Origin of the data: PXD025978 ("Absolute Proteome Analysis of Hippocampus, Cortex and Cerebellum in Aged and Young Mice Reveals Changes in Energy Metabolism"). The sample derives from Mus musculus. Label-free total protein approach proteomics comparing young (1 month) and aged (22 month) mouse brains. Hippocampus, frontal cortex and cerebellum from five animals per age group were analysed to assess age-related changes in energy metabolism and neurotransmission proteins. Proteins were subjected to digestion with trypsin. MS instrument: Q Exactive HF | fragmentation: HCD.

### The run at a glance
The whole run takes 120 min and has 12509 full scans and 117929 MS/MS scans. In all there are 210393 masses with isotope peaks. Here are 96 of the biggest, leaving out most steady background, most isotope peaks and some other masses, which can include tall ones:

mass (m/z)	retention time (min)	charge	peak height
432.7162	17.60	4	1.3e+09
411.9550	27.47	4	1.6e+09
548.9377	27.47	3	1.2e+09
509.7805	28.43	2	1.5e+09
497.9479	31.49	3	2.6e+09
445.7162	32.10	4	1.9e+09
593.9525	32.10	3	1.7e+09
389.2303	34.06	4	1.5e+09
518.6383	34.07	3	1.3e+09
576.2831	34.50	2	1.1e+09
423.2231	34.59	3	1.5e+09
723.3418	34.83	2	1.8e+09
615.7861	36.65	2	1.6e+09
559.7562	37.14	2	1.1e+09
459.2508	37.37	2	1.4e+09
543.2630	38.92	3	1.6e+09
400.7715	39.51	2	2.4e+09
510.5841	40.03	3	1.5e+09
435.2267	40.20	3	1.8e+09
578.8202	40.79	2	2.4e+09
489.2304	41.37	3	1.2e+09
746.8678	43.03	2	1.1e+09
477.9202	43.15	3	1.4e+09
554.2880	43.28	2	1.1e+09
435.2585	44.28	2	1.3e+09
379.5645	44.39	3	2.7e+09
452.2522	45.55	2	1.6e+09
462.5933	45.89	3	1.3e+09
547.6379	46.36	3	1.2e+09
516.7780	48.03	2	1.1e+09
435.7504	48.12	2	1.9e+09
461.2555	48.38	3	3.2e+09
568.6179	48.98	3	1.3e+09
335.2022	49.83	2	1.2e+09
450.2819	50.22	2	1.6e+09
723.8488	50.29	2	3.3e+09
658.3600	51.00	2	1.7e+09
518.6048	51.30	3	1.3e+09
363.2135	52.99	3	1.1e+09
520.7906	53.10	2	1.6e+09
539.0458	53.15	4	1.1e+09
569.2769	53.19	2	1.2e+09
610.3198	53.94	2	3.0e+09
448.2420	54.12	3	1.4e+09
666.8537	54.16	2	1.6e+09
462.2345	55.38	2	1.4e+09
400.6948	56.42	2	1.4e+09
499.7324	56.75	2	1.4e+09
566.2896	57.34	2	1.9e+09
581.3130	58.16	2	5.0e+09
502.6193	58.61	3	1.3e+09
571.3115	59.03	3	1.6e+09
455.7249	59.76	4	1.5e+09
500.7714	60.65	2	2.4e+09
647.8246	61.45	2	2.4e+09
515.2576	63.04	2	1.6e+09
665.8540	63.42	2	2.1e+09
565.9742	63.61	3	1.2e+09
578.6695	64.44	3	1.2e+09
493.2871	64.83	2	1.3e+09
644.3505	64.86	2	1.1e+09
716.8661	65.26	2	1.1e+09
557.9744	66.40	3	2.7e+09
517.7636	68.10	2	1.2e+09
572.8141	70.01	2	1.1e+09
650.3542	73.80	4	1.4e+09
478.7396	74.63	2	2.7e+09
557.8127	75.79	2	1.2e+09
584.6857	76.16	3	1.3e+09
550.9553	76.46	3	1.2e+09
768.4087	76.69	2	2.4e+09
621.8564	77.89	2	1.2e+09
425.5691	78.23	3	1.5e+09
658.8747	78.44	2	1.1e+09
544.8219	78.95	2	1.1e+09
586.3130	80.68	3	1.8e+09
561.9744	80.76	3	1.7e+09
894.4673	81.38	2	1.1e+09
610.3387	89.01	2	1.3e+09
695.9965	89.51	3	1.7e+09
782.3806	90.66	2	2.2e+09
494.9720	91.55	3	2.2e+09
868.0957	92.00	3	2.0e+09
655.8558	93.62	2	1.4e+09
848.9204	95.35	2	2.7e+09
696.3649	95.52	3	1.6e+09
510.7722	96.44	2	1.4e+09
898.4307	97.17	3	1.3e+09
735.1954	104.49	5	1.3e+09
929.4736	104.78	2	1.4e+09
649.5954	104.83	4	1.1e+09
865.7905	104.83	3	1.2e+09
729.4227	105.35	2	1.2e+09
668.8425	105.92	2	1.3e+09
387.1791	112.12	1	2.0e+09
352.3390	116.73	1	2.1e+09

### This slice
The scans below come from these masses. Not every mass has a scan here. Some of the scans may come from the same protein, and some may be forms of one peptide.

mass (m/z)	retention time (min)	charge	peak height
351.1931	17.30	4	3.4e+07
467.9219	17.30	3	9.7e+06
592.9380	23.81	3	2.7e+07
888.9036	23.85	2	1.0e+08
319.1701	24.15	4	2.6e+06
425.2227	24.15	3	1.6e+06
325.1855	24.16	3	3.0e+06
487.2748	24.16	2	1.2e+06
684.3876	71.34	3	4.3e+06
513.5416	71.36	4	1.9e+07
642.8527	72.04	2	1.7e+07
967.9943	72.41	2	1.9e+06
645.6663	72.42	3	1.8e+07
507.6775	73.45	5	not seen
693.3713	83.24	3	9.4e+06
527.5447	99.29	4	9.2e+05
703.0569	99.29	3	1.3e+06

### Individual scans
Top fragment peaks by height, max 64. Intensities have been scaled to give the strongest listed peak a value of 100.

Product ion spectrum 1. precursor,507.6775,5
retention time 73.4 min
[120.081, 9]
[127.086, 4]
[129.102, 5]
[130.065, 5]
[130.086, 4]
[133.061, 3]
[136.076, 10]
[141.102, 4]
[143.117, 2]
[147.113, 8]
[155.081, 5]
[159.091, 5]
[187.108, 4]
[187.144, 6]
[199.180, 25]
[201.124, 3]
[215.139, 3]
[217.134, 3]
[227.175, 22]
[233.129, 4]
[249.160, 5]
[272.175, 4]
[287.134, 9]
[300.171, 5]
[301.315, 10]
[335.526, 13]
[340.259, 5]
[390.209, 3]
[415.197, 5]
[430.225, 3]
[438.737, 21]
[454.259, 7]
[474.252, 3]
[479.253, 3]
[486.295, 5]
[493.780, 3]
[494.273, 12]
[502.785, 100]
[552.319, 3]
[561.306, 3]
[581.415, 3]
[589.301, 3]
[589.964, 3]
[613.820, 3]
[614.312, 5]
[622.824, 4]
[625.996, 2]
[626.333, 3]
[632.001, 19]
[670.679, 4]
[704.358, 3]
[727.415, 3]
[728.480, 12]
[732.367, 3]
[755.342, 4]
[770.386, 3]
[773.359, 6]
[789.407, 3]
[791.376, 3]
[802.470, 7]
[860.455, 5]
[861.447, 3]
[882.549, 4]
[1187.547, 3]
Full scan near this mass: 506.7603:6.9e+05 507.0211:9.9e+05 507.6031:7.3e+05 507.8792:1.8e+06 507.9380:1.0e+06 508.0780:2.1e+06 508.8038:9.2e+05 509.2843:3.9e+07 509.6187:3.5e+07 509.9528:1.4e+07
Proposed peptide: LILWDPDRYGTTVPYTSRRPK
Reliability: 90%
Protein: MAGUK p55 subfamily member 2 (Mpp2, Q9WV34)
Peak assignments: {"y1+": 147.113, "y5+++": 215.139, "y7++": 454.259, "y8++": 502.785, "y8+++": 335.526, "y9++": 552.319, "y14+++": 561.306, "y16+++": 632.001, "y18+++": 732.367, "b2+": 227.175, "b3+": 340.259, "y1-H2O+": 129.102, "y1-NH3+": 130.086, "y6-NH3+": 727.415, "y8-H2O++": 493.780, "y8-NH3++": 494.273, "a2+": 199.180, "int. TV": 201.124, "int. LW-CO": 272.175, "int. LW": 300.171, "int. LWD": 415.197, "imm. Y": 136.076, "imm. W": 159.091}

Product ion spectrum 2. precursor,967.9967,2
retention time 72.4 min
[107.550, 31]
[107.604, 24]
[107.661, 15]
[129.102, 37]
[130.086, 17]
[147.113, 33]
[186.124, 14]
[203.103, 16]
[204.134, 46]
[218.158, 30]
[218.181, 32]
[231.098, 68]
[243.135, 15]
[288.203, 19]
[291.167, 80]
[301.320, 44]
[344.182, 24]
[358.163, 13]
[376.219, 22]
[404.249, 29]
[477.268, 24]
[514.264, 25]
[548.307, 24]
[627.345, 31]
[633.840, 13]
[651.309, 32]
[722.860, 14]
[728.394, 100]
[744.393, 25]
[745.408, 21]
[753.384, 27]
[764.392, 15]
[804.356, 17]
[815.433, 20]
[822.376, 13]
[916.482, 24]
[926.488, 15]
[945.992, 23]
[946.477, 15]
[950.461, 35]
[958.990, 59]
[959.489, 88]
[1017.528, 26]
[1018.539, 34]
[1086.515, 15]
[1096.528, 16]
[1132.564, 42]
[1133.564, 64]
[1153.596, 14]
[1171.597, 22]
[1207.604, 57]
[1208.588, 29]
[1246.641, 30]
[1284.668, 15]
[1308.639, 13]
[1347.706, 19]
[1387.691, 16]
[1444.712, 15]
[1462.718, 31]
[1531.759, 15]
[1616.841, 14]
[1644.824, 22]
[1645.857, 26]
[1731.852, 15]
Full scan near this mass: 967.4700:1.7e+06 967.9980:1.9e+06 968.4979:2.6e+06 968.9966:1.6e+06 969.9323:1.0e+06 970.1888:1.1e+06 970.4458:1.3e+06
Proposed peptide: RDLELTPTSGTLCGSLSGK
Reliability: 99%
Protein: MAGUK p55 subfamily member 2 (Mpp2, Q9WV34)
Peak assignments: {"y1+": 147.113, "y2+": 204.134, "y3+": 291.167, "y4+": 404.249, "y6+": 548.307, "y7+": 651.309, "y8+": 764.392, "y13+": 1207.604, "y14+": 1308.639, "b4+": 514.264, "b5+": 627.345, "b6+": 728.394, "b8+": 926.488, "b11+": 1171.597, "b12+": 1284.668, "b13+": 1387.691, "b14+": 1444.712, "b14++": 722.860, "b15+": 1531.759, "b16+": 1644.824, "b17+": 1731.852, "y1-H2O+": 129.102, "y1-NH3+": 130.086, "y2-H2O+": 186.124, "y17-H2O+": 1645.857, "b11-H2O+": 1153.596, "b12-H2O++": 633.840, "a16+": 1616.841, "parent-H2O++": 958.990, "parent-NH3++": 959.489, "int. LE": 243.135, "int. ELT": 344.182, "int. DLE": 358.163}

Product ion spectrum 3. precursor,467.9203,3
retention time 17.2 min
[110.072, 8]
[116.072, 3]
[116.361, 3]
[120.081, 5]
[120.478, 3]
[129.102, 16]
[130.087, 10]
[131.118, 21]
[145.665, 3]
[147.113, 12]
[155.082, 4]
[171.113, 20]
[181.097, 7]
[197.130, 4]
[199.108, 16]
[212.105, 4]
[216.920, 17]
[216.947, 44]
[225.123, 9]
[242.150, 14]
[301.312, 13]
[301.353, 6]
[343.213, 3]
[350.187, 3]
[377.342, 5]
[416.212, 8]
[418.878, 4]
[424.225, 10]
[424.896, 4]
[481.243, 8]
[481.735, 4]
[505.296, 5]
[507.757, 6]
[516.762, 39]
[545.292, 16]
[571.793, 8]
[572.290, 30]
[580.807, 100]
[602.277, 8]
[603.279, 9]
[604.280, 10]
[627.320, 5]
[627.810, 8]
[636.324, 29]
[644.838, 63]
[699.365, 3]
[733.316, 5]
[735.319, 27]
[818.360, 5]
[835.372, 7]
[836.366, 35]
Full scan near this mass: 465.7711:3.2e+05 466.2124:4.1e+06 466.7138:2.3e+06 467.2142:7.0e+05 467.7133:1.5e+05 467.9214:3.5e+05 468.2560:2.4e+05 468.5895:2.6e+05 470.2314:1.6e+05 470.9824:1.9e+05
Proposed peptide: IQASFRGHMARK
Reliability: 98%
Protein: Neurogranin (Nrgn, P60761)
Peak assignments: {"y1+": 147.113, "y4+": 505.296, "y6+": 699.365, "y6++": 350.187, "y9++": 545.292, "y10++": 580.807, "y11++": 644.838, "b2+": 242.150, "y1-H2O+": 129.102, "y1-NH3+": 130.087, "y10-H2O++": 571.793, "y10-NH3++": 572.290, "y11-NH3++": 636.324, "b2-NH3+": 225.123, "imm. H": 110.072, "imm. F": 120.081}

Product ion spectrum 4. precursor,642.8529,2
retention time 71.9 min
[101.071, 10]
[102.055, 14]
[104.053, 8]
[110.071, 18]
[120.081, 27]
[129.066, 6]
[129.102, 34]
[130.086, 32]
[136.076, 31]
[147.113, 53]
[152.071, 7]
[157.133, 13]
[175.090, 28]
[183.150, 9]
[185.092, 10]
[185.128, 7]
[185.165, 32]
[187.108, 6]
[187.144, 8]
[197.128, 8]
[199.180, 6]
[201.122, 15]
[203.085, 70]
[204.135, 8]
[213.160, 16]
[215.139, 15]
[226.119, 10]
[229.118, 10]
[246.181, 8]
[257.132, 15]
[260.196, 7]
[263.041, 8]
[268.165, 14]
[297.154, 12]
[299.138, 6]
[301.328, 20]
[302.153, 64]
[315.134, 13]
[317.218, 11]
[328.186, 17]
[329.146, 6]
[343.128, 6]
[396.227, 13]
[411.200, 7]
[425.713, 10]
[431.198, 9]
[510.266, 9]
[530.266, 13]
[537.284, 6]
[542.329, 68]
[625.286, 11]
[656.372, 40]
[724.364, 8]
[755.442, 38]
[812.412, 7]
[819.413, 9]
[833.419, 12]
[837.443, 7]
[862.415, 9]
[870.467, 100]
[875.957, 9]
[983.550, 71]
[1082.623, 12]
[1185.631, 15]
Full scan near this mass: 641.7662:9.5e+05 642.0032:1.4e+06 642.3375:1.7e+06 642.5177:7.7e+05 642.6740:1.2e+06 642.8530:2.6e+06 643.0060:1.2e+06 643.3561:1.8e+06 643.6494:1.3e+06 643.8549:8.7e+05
Proposed peptide: VCVLDVNPQAVK
Reliability: 99%
Protein: MAGUK p55 subfamily member 2 (Mpp2, Q9WV34)
Peak assignments: {"y1+": 147.113, "y2+": 246.181, "y3+": 317.218, "y5+": 542.329, "y6+": 656.372, "y7+": 755.442, "y8+": 870.467, "y9+": 983.550, "y10+": 1082.623, "y11+": 1185.631, "b2+": 203.085, "b3+": 302.153, "b5+": 530.266, "y1-H2O+": 129.102, "y1-NH3+": 130.086, "a2+": 175.090, "int. VL-CO": 185.165, "int. LD-CO": 201.122, "int. VL": 213.160, "int. PQ": 226.119, "int. LD": 229.118, "int. PQA": 297.154, "int. VLD": 328.186, "int. DVN": 329.146, "int. NPQA": 411.200, "int. CVLD": 431.198, "imm. Q": 101.071}

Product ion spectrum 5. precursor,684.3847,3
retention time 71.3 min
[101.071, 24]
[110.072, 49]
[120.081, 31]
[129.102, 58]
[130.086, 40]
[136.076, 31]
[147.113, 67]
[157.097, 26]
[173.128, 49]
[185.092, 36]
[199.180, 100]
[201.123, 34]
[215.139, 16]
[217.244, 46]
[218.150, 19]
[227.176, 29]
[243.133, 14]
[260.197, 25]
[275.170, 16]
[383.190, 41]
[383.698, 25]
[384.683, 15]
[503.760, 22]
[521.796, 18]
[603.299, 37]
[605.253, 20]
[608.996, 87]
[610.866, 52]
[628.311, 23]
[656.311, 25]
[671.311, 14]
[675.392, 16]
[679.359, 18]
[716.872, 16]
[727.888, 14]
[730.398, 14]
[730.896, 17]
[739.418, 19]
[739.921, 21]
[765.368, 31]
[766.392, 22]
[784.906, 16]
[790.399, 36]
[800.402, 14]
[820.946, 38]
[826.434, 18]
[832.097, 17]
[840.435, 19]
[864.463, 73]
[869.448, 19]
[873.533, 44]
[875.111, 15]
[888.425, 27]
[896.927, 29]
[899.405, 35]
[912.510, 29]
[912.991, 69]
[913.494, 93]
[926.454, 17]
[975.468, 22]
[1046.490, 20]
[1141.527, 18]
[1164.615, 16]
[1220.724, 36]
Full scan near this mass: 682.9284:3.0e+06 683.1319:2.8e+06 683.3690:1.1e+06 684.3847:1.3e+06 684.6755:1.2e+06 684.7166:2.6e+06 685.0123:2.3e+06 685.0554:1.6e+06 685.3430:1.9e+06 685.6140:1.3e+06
Proposed peptide: ILPSYQEPHLPRQVFVK
Reliability: 99%
Protein: MAGUK p55 subfamily member 2 (Mpp2, Q9WV34)
Peak assignments: {"y1+": 147.113, "y7+": 873.533, "y10+": 1220.724, "y10++": 610.866, "y11++": 675.392, "y12++": 739.418, "y13++": 820.946, "y14++": 864.463, "y15++": 912.991, "y15+++": 608.996, "b2+": 227.176, "y1-H2O+": 129.102, "y1-NH3+": 130.086, "y12-NH3++": 730.896, "a2+": 199.180, "int. PSYQE": 605.253, "imm. Q": 101.071, "imm. H": 110.072, "imm. F": 120.081, "imm. Y": 136.076, "y12++ isotope": 739.921, "y15++ isotope": 913.494}

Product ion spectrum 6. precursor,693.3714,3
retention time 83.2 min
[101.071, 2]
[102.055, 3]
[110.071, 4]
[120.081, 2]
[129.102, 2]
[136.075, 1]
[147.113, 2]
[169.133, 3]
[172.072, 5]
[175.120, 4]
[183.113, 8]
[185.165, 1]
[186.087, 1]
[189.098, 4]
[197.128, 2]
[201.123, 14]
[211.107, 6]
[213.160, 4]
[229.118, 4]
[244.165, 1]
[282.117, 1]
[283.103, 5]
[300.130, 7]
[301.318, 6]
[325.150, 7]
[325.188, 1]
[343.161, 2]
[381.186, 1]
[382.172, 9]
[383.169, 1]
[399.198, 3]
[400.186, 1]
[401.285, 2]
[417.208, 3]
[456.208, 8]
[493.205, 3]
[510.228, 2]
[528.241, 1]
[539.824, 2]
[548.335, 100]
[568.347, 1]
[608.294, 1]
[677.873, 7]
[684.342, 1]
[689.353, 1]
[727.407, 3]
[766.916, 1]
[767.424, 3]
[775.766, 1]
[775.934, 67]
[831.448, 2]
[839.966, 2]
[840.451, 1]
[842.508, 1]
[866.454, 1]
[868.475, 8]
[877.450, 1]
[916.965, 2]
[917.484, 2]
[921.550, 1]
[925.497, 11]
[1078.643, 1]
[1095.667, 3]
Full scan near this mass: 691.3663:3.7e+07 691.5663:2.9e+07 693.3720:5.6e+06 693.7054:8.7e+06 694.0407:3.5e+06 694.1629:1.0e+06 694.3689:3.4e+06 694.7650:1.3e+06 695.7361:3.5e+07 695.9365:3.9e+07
Proposed peptide: EVNGQPVGSDPRALQELLR
Reliability: 99%
Protein: MAGUK p55 subfamily member 2 (Mpp2, Q9WV34)
Peak assignments: {"y1+": 175.120, "y3+": 401.285, "y7+": 842.508, "y9+": 1095.667, "y9++": 548.335, "y12++": 677.873, "y13++": 727.407, "y14++": 775.934, "y15++": 839.966, "y16++": 868.475, "y17++": 925.497, "b2+": 229.118, "b3+": 343.161, "b4+": 400.186, "b5+": 528.241, "y9-NH3+": 1078.643, "y9-NH3++": 539.824, "y14-NH3++": 767.424, "y15-NH3++": 831.448, "b2-H2O+": 211.107, "b3-H2O+": 325.150, "b4-H2O+": 382.172, "b5-H2O+": 510.228, "a1+": 102.055, "a2+": 201.123, "int. PV-CO": 169.133, "int. NG": 172.072, "int. GQ": 186.087, "int. PV": 197.128, "int. NGQ": 300.130, "int. QPV": 325.188, "int. VNGQ": 399.198, "int. PVGSD": 456.208, "imm. Q": 101.071}

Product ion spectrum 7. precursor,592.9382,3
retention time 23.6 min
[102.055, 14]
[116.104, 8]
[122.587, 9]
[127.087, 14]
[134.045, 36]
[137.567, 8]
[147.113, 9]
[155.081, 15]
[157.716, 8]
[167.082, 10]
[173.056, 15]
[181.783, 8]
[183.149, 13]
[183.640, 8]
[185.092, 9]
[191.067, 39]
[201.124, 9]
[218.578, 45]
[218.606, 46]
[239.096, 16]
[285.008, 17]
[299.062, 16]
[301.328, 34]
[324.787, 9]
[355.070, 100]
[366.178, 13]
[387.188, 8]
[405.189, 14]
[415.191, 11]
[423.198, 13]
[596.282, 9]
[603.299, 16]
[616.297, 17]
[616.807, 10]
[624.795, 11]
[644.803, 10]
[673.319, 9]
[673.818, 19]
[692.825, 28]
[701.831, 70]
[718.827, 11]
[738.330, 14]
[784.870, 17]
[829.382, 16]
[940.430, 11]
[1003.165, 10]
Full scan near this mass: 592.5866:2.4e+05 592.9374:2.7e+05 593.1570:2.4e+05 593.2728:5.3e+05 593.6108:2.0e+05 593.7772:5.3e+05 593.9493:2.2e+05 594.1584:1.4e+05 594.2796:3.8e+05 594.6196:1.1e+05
Proposed peptide: GPGPGGPGGAGGARGGAGGGPSGD
Reliability: 90%
Protein: Neurogranin (Nrgn, P60761)
Peak assignments: {"y1+": 134.045, "y2+": 191.067, "b2+": 155.081, "b5+": 366.178, "b6+": 423.198, "b17++": 616.297, "b18++": 644.803, "b19++": 673.319, "b20++": 701.831, "y2-H2O+": 173.056, "y12-H2O+": 940.430, "b6-H2O+": 405.189, "b20-H2O++": 692.825, "b22-H2O++": 784.870, "a2+": 127.087}

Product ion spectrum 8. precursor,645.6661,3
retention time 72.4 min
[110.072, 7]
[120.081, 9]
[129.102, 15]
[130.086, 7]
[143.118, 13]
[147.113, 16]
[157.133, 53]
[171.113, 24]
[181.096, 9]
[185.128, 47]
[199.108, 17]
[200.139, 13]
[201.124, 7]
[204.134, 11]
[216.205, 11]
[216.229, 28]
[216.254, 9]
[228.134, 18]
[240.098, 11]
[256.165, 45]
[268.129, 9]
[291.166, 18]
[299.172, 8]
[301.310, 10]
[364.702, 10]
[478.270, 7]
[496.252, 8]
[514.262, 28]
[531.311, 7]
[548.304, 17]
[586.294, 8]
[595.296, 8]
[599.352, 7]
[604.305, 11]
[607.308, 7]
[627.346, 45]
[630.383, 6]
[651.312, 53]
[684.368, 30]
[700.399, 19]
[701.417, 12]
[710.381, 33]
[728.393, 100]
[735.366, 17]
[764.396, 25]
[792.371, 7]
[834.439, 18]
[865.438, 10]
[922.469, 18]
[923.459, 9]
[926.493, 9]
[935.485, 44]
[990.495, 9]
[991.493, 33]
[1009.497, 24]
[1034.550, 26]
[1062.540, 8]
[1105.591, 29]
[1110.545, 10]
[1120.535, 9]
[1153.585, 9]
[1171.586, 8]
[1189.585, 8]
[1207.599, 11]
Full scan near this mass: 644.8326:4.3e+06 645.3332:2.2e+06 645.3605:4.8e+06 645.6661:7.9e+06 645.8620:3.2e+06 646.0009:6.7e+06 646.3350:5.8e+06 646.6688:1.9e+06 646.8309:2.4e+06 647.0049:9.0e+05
The same neutral mass as scan 2, in a different charge state and at about the same time. Recurring here: scan 2's b11+, y1+, y2+, y3+, y6+, y7+, y8+ and y13+.
Proposed peptide: RDLELTPTSGTLCGSLSGK
Reliability: 99%
Protein: MAGUK p55 subfamily member 2 (Mpp2, Q9WV34)
Peak assignments: {"y1+": 147.113, "y2+": 204.134, "y3+": 291.166, "y6+": 548.304, "y7+": 651.312, "y8+": 764.396, "y9+": 865.438, "y10+": 922.469, "y11+": 1009.497, "y12+": 1110.545, "y13+": 1207.599, "y13++": 604.305, "b4+": 514.262, "b5+": 627.346, "b6+": 728.393, "b6++": 364.702, "b8+": 926.493, "b11+": 1171.586, "y1-H2O+": 129.102, "y1-NH3+": 130.086, "y11-H2O+": 991.493, "y13-H2O+": 1189.585, "y13-H2O++": 595.296, "b4-H2O+": 496.252, "b6-H2O+": 710.381, "b11-H2O+": 1153.585, "a5+": 599.352, "a6+": 700.399, "int. TP-CO": 171.113, "int. TP-H2O": 181.096, "int. TP": 199.108, "int. SL": 201.124}
Another precursor seems to contribute: AIAVTVQEMVTK, charge 2, m/z 645.36; its peaks: b2+ 185.128, b3+ 256.165, y4+ 478.270, y5+ 607.308, y6+ 735.366, y7+ 834.439, y8+ 935.485, y9+ 1034.550, y10+ 1105.591

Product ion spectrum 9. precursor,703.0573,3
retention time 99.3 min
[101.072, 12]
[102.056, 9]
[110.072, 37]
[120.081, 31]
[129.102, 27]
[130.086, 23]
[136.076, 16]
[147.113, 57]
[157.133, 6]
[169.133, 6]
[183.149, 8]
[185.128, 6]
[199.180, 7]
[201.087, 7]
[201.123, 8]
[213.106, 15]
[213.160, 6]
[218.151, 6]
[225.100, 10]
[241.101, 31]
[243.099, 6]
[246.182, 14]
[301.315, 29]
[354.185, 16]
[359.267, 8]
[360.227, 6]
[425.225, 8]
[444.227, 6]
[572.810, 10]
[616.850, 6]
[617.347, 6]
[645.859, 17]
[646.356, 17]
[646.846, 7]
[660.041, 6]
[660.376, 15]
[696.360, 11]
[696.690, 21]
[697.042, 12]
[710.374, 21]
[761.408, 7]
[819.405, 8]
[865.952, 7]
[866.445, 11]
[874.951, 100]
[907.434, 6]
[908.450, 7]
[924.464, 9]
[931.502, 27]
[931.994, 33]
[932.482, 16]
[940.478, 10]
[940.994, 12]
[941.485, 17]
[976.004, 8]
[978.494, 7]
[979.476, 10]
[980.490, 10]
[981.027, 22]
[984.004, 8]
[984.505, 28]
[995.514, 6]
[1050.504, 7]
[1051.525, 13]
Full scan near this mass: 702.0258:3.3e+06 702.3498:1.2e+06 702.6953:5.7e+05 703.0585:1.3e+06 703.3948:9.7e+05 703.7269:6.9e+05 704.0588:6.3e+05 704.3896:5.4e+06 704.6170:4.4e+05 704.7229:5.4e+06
Proposed peptide: ERLLREAEFFQLTDLVK
Reliability: 90%
Protein: BTB/POZ domain-containing protein KCTD8 (Kctd8, Q50H33)
Peak assignments: {"y1+": 147.113, "y2+": 246.182, "y3+": 359.267, "y16+++": 660.041, "b9++": 572.810, "b11++": 710.374, "b14++": 874.951, "b15++": 931.502, "b16++": 981.027, "y1-H2O+": 129.102, "y1-NH3+": 130.086, "y11-H2O++": 646.846, "b14-H2O++": 865.952, "b14-NH3++": 866.445, "a1+": 102.056, "imm. Q": 101.072, "imm. F": 120.081, "y16+++ isotope": 660.376}

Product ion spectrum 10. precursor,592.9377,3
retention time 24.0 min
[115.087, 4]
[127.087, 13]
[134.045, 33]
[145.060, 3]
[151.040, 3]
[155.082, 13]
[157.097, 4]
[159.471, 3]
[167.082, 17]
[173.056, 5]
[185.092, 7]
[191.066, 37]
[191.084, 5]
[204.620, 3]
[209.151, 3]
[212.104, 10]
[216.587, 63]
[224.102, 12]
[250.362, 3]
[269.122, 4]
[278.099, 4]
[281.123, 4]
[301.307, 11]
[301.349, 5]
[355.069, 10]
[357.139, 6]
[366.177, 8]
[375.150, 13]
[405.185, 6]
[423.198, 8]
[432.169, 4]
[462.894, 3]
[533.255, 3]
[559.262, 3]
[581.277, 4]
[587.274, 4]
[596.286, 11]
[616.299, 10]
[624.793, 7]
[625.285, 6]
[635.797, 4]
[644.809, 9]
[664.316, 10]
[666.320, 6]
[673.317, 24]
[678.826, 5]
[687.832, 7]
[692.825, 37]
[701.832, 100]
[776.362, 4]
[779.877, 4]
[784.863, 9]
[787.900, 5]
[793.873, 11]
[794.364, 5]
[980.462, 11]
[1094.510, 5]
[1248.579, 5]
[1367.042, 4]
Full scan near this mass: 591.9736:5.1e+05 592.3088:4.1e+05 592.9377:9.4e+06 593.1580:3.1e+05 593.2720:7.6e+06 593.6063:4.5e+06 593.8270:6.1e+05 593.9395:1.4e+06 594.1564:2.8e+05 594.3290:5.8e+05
Same precursor as scan 7 and at about the same time. Recurring here: that scan's b5+, b6+, b17++, b18++, b19++, b20++, y1+ and y2+.
Proposed peptide: GPGPGGPGGAGGARGGAGGGPSGD
Reliability: 90%
Protein: Neurogranin (Nrgn, P60761)
Peak assignments: {"y1+": 134.045, "y2+": 191.066, "y3+": 278.099, "y4+": 375.150, "y5+": 432.169, "b2+": 155.082, "b3+": 212.104, "b5+": 366.177, "b6+": 423.198, "b17++": 616.299, "b18++": 644.809, "b19++": 673.317, "b20++": 701.832, "b22++": 793.873, "y2-H2O+": 173.056, "y4-H2O+": 357.139, "b6-H2O+": 405.185, "b8-H2O+": 559.262, "b19-H2O++": 664.316, "b20-H2O++": 692.825, "b22-H2O++": 784.863, "a2+": 127.087, "int. SG": 145.060, "int. PS-CO": 157.097, "int. PS-H2O": 167.082, "int. PS": 185.092, "int. GPGG": 269.122}

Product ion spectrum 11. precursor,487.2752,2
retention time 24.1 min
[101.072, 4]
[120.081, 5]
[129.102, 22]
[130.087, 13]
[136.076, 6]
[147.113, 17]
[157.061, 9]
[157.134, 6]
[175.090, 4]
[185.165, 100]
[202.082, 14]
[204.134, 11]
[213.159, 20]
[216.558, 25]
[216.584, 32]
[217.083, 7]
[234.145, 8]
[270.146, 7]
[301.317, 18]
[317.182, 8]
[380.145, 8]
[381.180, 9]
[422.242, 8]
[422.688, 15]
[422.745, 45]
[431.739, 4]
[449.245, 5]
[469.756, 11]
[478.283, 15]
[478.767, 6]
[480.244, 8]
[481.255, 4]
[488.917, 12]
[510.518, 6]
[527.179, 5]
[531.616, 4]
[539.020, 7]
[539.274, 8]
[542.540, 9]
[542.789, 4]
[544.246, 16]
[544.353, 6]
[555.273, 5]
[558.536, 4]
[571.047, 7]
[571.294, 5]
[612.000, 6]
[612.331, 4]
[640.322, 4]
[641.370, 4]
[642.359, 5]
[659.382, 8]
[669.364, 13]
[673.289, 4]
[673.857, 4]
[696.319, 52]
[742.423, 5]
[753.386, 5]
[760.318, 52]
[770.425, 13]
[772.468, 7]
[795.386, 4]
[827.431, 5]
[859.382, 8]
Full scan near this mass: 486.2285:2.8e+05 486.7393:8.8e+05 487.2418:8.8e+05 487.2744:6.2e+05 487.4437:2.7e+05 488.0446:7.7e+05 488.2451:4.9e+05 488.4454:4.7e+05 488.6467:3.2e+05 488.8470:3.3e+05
Proposed peptide: SNLDRALGK
Reliability: 90%
Protein: Isocitrate dehydrogenase [NADP], mitochondrial (Idh2, P54071)
Peak assignments: {"y1+": 147.113, "y2+": 204.134, "y5+": 544.353, "y6+": 659.382, "y7+": 772.468, "b2+": 202.082, "b8+": 827.431, "y1-H2O+": 129.102, "y1-NH3+": 130.087, "y6-H2O+": 641.370, "y6-NH3+": 642.359, "b7-NH3+": 753.386}

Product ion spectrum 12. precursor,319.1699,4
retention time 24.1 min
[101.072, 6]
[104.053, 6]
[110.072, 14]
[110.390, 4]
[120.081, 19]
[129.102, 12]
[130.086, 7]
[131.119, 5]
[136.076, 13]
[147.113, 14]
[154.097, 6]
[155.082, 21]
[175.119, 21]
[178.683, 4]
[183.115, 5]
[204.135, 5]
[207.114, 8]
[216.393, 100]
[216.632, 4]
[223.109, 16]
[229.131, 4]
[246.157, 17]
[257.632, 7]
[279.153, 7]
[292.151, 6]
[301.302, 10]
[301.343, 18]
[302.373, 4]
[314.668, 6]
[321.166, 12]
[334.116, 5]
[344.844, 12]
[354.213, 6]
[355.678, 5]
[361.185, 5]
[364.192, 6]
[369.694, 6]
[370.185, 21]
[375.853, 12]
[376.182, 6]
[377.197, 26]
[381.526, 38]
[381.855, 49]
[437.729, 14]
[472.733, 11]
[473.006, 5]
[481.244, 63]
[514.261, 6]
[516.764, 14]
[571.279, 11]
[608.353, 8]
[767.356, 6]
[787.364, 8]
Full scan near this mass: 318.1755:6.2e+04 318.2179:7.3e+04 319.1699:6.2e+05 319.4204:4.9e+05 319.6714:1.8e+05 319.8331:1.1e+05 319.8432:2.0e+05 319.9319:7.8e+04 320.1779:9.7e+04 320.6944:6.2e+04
Relative to scan 3, the neutral mass is about 128.09 Da lighter. Moved by the same mass, divided by the ion's charge: that scan's y6+ to 571.279 (y5+ here), y9++ to 481.244 (y8++ here), y10++ to 516.764 (y9++ here).
Proposed peptide: IQASFRGHMAR
Reliability: 99%
Protein: Neurogranin (Nrgn, P60761)
Peak assignments: {"y1+": 175.119, "y2+": 246.157, "y3+": 377.197, "y4+": 514.261, "y4++": 257.632, "y5+": 571.279, "y6++": 364.192, "y7++": 437.729, "y7+++": 292.151, "y8++": 481.244, "y8+++": 321.166, "y9++": 516.764, "y9+++": 344.844, "y2-NH3+": 229.131, "y6-NH3++": 355.678, "y8-NH3++": 472.733, "parent-H2O++++": 314.668, "imm. Q": 101.072, "imm. M": 104.053, "imm. H": 110.072, "imm. F": 120.081}

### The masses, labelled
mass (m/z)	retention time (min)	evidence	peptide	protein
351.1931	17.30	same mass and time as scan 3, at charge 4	IQASFRGHMARK	Nrgn
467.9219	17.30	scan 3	IQASFRGHMARK	Nrgn
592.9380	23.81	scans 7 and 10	GPGPGGPGGAGGARGGAGGGPSGD	Nrgn
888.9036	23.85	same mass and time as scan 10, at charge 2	GPGPGGPGGAGGARGGAGGGPSGD	Nrgn
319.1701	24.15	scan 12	IQASFRGHMAR	Nrgn
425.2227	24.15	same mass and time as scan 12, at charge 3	IQASFRGHMAR	Nrgn
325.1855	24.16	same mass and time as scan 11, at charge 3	SNLDRALGK	Idh2
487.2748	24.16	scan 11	SNLDRALGK	Idh2
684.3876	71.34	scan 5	ILPSYQEPHLPRQVFVK	Mpp2
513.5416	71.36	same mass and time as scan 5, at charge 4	ILPSYQEPHLPRQVFVK	Mpp2
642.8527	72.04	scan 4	VCVLDVNPQAVK	Mpp2
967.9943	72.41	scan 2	RDLELTPTSGTLCGSLSGK	Mpp2
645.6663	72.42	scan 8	RDLELTPTSGTLCGSLSGK	Mpp2
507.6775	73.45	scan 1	LILWDPDRYGTTVPYTSRRPK	Mpp2
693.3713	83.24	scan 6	EVNGQPVGSDPRALQELLR	Mpp2
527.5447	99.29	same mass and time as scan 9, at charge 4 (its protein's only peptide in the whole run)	ERLLREAEFFQLTDLVK	Kctd8 (rests on one peptide)
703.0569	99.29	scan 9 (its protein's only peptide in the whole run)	ERLLREAEFFQLTDLVK	Kctd8 (rests on one peptide)

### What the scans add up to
- Scans 1, 2, 4, 5, 6 and 8: 5 peptides of MAGUK p55 subfamily member 2 (Mpp2, Q9WV34). These scans cover residues 187-205, 215-231, 298-316, 370-390 and 443-454 of its 552 residues.
- Scans 3, 7, 10 and 12: 3 peptides of Neurogranin (Nrgn, P60761). These scans cover residues 33-44 and 55-78 of its 78 residues.